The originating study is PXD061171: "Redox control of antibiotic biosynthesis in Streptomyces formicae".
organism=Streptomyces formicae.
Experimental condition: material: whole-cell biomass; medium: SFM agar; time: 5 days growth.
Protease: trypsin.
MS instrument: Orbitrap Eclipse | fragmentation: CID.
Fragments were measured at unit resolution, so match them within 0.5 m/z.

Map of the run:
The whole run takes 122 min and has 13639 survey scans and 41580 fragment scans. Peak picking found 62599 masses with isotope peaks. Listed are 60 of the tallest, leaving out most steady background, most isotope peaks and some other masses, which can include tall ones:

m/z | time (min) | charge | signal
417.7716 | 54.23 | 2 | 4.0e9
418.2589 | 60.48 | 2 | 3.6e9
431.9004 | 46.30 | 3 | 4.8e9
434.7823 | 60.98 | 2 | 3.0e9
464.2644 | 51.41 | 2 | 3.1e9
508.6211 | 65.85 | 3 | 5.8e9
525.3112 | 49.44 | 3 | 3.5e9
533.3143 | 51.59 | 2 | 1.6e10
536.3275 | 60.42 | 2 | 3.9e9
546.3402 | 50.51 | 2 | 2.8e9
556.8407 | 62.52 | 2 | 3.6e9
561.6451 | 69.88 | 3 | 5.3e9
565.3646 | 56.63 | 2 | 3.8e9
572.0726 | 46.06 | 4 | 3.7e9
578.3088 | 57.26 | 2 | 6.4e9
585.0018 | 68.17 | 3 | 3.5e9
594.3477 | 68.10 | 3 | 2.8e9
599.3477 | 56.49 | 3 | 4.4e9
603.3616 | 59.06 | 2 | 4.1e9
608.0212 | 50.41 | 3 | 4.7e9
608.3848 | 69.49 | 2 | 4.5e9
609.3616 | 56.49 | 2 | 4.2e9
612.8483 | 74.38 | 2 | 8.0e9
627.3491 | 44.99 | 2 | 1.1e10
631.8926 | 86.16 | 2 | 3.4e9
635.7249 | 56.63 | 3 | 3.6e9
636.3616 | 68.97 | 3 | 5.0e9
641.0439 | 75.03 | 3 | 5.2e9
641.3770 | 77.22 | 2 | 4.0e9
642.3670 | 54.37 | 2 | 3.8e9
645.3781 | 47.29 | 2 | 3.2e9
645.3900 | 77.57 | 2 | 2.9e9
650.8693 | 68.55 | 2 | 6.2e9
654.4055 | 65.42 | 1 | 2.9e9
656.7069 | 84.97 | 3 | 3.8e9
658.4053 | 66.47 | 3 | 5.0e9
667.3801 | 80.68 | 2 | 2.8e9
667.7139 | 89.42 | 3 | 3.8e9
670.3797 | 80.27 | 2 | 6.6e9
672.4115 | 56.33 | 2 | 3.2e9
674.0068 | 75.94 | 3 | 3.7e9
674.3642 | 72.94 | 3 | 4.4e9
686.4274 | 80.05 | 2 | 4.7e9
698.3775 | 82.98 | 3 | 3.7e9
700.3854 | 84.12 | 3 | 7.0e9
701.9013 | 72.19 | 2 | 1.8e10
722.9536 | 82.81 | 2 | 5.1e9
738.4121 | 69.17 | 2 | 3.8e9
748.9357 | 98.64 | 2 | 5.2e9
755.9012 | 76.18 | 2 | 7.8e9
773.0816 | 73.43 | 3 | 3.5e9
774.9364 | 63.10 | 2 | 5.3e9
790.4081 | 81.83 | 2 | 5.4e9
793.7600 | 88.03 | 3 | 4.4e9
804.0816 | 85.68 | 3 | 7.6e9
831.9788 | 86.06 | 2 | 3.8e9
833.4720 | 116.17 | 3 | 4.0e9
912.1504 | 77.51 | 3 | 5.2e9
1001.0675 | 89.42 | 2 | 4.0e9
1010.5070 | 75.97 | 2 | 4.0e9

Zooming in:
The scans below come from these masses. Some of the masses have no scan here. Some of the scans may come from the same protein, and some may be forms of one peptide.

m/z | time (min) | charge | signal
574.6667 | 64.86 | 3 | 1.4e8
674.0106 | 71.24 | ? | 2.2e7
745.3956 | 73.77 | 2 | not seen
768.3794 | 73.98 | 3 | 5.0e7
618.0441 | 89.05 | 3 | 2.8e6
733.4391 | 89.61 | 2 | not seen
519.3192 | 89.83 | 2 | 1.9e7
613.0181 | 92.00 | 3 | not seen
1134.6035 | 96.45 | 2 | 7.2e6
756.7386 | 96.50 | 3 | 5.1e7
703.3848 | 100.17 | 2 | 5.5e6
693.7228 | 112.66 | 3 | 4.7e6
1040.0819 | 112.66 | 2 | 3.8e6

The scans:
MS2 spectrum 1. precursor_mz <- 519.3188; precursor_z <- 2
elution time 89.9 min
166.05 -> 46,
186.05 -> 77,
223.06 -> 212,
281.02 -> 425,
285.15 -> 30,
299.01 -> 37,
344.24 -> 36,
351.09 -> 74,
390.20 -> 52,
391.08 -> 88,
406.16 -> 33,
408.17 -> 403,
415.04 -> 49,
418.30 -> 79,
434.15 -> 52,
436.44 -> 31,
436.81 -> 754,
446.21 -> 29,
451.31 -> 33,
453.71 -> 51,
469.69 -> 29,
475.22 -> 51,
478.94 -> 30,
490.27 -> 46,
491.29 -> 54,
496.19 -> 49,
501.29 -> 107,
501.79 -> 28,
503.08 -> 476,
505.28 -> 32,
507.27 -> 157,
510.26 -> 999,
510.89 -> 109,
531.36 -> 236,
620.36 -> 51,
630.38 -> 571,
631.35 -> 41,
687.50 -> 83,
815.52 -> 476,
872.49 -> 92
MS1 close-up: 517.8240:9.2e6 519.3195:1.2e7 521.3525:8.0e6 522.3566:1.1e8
What each peak is: {"y1": 166.05, "y2": 223.06, "y3": 351.09, "y4": 408.17, "y5": 507.27, "y6": 620.36, "b1": 418.30, "b2": 531.36, "b3": 630.38, "b4": 687.50, "b5": 815.52, "b6": 872.49, "y4-NH3": 391.08, "y5-NH3": 490.27, "parent-H2O^2+": 510.26, "b3 13C": 631.35}
Possible identities:
- [TMTpro]-LLVGQGF (99%)

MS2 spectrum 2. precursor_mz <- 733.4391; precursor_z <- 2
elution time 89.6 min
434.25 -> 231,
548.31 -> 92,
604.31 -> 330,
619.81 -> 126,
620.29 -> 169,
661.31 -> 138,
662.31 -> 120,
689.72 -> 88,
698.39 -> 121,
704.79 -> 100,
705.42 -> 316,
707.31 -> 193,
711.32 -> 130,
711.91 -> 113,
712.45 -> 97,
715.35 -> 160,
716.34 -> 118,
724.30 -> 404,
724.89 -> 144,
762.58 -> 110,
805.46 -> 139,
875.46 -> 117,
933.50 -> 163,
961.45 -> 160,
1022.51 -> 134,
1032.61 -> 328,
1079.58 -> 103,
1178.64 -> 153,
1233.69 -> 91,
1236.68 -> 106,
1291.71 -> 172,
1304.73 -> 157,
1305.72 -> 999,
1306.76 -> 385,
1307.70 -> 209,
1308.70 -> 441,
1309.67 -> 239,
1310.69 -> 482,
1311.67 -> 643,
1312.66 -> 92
What each peak is: {"y7": 805.46, "y8": 933.50, "y9": 1032.61, "b1": 434.25, "b3": 661.31, "b5": 875.46, "b6": 1022.51, "b7": 1079.58, "b8": 1178.64, "b9": 1291.71, "parent-H2O^2+": 724.30}
Possible identities:
- [TMTpro]-EVQTLFGVIR (99%)

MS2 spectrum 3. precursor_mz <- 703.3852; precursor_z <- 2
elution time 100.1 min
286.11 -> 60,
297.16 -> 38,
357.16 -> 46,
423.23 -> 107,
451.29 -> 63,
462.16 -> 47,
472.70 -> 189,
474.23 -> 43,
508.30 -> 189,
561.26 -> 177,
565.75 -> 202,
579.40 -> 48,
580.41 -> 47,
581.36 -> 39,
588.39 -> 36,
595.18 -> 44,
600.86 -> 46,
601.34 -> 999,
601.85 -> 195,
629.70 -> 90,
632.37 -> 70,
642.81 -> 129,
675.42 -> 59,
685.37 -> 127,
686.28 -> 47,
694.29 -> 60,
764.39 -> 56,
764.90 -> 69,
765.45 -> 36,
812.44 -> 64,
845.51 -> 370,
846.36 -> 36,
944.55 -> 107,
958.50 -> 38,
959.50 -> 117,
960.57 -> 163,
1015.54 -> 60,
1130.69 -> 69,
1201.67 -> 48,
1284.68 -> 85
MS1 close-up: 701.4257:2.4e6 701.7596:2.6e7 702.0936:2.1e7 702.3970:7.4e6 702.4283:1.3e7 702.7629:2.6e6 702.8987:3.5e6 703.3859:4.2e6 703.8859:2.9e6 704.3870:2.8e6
What each peak is: {"y4": 462.16, "y5": 561.26, "b4": 675.42, "b6": 845.51, "b7": 944.55, "b8": 1015.54, "b9": 1130.69, "b10": 1201.67, "b2-NH3": 474.23, "parent-H2O^2+": 694.29, "b6 13C": 846.36}
Possible identities:
- [TMTpro]-ADLAGIVADAW (99%)

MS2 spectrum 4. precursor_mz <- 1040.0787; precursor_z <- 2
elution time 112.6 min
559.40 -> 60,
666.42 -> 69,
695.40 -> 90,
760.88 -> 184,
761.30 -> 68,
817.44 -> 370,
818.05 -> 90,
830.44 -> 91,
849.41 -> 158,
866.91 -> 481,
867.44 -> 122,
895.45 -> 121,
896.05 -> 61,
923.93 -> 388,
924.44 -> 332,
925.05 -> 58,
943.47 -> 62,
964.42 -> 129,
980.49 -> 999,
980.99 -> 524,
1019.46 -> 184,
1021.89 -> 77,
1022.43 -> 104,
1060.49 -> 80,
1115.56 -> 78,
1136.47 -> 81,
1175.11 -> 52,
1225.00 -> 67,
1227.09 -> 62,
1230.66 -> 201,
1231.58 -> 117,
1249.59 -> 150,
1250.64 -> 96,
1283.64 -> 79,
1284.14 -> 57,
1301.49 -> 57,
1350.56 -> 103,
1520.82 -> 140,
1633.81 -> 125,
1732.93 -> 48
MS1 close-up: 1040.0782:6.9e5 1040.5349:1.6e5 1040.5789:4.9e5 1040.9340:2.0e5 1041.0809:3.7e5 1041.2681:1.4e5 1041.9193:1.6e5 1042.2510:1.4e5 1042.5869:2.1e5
What each peak is: {"y6": 559.40, "y9": 830.44, "y10": 943.47, "y12": 1115.56, "b7": 964.42, "b9": 1136.47, "b10": 1249.59, "b11": 1350.56, "b13": 1520.82, "b14": 1633.81, "b15": 1732.93, "b10 13C": 1250.64}
Possible identities:
- [TMTpro]-ASTDDAVTALTGLIVGGLT (90%)

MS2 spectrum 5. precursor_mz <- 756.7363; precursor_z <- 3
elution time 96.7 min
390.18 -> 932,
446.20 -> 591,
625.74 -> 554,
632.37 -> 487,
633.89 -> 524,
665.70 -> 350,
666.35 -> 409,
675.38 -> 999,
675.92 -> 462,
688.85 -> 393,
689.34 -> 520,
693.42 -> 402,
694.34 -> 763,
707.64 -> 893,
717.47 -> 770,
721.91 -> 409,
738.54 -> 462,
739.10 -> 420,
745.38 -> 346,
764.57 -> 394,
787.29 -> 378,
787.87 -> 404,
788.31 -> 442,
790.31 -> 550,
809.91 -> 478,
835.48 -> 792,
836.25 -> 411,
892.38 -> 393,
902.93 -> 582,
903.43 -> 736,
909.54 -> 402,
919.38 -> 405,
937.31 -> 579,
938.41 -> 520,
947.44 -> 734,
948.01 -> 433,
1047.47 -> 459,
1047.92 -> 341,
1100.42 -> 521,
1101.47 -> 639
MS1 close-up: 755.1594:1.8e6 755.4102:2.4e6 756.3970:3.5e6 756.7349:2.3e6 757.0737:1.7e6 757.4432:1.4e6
What each peak is: {"y4": 446.20, "y6": 632.37, "y7": 689.34, "y8": 790.31, "y9": 919.38, "b4": 717.47, "b9^2+": 625.74, "b10^2+": 675.38, "b16^2+": 948.01, "b18^2+": 1047.47}
Possible identities:
- [TMTpro]-AEVISFADLVETGSVAEAR (90%)

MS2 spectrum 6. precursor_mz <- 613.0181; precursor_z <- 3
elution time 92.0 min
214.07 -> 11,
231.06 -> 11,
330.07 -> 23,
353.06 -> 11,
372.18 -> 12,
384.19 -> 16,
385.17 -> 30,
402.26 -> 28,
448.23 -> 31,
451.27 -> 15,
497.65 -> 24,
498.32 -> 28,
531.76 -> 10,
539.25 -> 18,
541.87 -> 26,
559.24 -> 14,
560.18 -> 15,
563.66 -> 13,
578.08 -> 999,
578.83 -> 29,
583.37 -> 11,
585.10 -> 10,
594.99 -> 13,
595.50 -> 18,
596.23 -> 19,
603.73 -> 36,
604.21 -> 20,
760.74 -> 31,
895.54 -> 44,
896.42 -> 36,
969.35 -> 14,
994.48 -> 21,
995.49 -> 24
What each peak is: none made
Possible identities: not identified

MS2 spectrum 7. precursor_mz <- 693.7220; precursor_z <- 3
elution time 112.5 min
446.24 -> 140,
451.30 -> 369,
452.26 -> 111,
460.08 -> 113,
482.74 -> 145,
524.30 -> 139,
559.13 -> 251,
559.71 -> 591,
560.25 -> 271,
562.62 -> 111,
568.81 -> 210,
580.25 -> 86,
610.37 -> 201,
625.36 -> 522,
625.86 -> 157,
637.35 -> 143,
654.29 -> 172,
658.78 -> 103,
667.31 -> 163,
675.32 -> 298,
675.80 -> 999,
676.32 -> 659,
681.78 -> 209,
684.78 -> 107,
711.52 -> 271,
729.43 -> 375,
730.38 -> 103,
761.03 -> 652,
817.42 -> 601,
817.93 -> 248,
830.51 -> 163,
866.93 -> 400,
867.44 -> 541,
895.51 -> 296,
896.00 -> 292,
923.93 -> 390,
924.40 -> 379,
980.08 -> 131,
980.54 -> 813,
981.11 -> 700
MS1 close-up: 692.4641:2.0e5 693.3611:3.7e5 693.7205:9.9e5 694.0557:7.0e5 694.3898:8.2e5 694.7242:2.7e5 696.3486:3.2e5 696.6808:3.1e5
What each peak is: {"y5": 446.24, "y8": 729.43, "y9": 830.51, "b9^2+": 568.81, "b10^2+": 625.36, "b11^2+": 675.80, "b13^2+": 761.03, "b14^2+": 817.42, "b15^2+": 867.44, "b16^2+": 895.51, "b17^2+": 923.93, "b18^2+": 980.54, "y8-H2O": 711.52, "y8 13C": 730.38}
Possible identities:
- [TMTpro]-ASTDDAVTALTGLIVGGLT (60%)

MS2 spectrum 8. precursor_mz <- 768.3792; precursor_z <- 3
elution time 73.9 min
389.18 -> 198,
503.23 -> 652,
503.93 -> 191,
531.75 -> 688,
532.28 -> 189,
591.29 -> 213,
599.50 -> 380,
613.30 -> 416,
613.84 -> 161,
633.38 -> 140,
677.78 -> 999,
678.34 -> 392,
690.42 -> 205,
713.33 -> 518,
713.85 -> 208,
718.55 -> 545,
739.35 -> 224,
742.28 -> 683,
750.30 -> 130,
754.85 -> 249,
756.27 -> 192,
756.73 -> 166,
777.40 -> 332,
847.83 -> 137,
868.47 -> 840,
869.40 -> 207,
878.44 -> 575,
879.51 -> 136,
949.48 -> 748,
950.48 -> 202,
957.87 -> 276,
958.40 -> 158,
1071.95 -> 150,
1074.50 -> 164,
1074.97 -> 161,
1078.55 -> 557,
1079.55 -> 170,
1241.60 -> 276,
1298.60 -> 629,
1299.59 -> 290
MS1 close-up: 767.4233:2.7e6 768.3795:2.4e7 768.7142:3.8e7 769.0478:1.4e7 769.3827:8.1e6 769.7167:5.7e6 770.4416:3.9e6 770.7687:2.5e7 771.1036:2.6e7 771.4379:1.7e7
What each peak is: {"y3": 389.18, "y5": 591.29, "y6": 690.42, "y7": 777.40, "y8": 878.44, "y10": 1078.55, "y11": 1241.60, "y12": 1298.60, "y13^2+": 718.55, "y16^3+": 633.38, "b3": 739.35, "b4": 868.47, "b5^2+": 503.23, "b6^2+": 531.75, "b7^2+": 613.30, "b8^2+": 677.78, "b9^2+": 713.33, "b14^2+": 957.87, "b10-H2O^2+": 754.85, "b12-H2O^2+": 847.83, "y9 or y16^2+": 949.48, "b4 13C": 869.40, "y8 13C": 879.51, "y10 13C": 1079.55, "y12 13C": 1299.59}
Possible identities:
- [TMTpro]-TFWEHGYEATSVSDLTR (99%)

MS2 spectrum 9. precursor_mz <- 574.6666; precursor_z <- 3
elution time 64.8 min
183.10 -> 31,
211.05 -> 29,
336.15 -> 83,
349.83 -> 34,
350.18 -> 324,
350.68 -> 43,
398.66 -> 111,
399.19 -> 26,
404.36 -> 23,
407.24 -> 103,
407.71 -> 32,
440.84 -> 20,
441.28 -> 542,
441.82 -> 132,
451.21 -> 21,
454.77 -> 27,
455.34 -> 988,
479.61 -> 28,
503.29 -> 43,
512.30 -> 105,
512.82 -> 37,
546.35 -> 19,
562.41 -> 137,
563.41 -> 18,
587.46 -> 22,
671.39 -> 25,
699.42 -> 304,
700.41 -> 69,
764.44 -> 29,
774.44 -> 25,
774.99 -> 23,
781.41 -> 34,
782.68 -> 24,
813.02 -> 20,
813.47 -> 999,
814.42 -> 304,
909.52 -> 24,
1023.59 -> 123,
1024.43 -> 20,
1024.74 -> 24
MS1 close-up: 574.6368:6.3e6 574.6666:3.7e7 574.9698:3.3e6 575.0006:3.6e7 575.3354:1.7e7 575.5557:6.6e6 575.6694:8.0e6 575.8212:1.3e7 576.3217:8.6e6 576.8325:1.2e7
What each peak is: {"y5": 587.46, "y7": 813.47, "y7^2+": 407.24, "y9": 1023.59, "y9^2+": 512.30, "b1": 404.36, "b3": 562.41, "b4": 699.42, "b4^2+": 350.18, "b6": 909.52, "b6^2+": 455.34, "b12^2+": 774.44, "y6-H2O^2+": 349.83, "a4": 671.39, "b3 13C": 563.41, "b4 13C": 700.41, "y7 13C": 814.42, "y9 13C": 1024.43}
Possible identities:
- [TMTpro]-VTGHPIPEVLAER (99%)

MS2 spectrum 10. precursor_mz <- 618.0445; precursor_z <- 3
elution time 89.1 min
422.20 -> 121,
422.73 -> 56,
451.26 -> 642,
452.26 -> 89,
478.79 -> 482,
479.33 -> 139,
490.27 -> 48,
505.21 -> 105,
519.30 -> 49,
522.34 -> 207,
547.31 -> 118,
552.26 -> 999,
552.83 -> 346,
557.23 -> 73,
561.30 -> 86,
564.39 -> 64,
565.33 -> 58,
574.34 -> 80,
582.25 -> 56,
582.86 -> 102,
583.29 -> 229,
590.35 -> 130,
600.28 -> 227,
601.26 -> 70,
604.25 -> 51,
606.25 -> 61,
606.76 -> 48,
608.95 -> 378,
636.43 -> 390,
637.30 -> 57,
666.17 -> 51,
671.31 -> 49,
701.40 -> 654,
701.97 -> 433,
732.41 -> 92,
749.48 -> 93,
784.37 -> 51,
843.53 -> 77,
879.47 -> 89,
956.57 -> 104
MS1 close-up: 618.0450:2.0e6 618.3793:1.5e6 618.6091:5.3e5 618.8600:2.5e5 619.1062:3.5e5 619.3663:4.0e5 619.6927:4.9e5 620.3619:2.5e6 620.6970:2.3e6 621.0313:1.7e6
What each peak is: {"y1": 451.26, "y2": 522.34, "y3": 636.43, "y4": 749.48, "b6": 843.53, "b6^2+": 422.20, "b7": 956.57, "b7^2+": 478.79, "b8^2+": 552.26, "b9^2+": 608.95, "b11^2+": 701.40, "y4-NH3": 732.41, "y5-NH3": 879.47, "y1 13C": 452.26, "y3 13C": 637.30}
Possible identities:
- [TMTpro]-VAPAEAIFLNAK[TMTpro] (99%)

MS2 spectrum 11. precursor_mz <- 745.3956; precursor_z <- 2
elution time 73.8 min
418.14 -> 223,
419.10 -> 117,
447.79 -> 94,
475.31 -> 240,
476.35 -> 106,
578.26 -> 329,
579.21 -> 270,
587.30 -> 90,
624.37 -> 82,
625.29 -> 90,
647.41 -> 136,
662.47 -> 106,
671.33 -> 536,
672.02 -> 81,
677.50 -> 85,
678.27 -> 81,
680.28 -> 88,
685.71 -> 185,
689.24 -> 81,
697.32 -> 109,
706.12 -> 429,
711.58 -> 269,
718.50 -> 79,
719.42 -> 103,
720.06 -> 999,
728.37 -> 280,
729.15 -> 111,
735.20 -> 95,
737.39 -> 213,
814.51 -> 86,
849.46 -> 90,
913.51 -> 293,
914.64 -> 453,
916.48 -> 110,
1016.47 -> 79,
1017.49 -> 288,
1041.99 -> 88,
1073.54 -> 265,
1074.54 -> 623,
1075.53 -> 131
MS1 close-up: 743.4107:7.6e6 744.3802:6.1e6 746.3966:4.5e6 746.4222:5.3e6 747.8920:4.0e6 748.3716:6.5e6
What each peak is: none made
Possible identities: no reliable match

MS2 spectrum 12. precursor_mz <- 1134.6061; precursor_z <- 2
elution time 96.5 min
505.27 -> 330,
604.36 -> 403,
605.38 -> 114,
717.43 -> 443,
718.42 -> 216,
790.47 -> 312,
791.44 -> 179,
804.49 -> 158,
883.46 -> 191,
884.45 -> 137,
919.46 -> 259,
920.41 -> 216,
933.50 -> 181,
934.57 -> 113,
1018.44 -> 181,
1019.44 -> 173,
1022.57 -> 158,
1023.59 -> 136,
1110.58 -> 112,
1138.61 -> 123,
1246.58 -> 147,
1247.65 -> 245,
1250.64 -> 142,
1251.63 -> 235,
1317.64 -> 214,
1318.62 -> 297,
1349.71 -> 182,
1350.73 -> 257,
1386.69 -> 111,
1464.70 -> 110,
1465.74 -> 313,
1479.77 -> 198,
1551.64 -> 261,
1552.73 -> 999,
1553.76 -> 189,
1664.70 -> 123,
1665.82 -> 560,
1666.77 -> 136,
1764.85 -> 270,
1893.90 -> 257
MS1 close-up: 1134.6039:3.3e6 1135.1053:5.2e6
The same neutral mass as scan 5, at another charge and at about the same time. Shared peaks include that scan's b4, y8 and y9.
What each peak is: {"y8": 790.47, "y9": 919.46, "y10": 1018.44, "y12": 1246.58, "y13": 1317.64, "y14": 1464.70, "y15": 1551.64, "y16": 1664.70, "b2": 505.27, "b3": 604.36, "b4": 717.43, "b5": 804.49, "b7": 1022.57, "b9": 1250.64, "b10": 1349.71, "b16": 1893.90, "b6-H2O": 933.50, "b3 13C": 605.38, "b4 13C": 718.42, "y8 13C": 791.44, "b6-H2O 13C": 934.57}
Possible identities:
- [TMTpro]-AEVISFADLVETGSVAEAR (99%)

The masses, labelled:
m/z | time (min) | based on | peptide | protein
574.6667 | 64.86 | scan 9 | [TMTpro]-VTGHPIPEVLAER | UDP-glucose 4-epimerase (A0A291Q9W8)
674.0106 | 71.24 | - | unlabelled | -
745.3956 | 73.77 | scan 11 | unlabelled | -
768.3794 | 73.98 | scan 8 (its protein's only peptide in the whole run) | [TMTpro]-TFWEHGYEATSVSDLTR | Transcriptional regulator, TetR family (A0A291QFX1) (rests on one peptide)
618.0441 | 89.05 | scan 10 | [TMTpro]-VAPAEAIFLNAK[TMTpro] | ychF
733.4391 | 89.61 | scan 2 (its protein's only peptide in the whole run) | [TMTpro]-EVQTLFGVIR | Ribose ABC transport system, ATP-binding protein RbsA (A0A291QL01) (rests on one peptide)
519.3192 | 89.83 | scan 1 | [TMTpro]-LLVGQGF | Uncharacterized protein (A0A291QCN0)
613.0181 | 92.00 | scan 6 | unlabelled | -
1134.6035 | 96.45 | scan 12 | [TMTpro]-AEVISFADLVETGSVAEAR | ychF
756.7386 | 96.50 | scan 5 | [TMTpro]-AEVISFADLVETGSVAEAR | ychF
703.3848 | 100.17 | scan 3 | [TMTpro]-ADLAGIVADAW | UDP-glucose 4-epimerase (A0A291Q9W8)
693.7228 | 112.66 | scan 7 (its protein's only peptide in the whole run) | [TMTpro]-ASTDDAVTALTGLIVGGLT (uncertain) | Transcriptional regulator, TetR family (A0A291QKR8), if the peptide is right (rests on one peptide)
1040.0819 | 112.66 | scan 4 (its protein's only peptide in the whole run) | [TMTpro]-ASTDDAVTALTGLIVGGLT | Transcriptional regulator, TetR family (A0A291QKR8) (rests on one peptide)

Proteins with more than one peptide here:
- Scans 3 and 9: 2 peptides of UDP-glucose 4-epimerase (KY5_3340c, A0A291Q9W8). These scans cover residues 264-276 and 302-312 of its 319 residues.
- Scans 5, 10 and 12: 2 peptides of Ribosome-binding ATPase YchF (ychF, A0A291QEH1). These scans cover residues 227-238 and 318-336 of its 362 residues.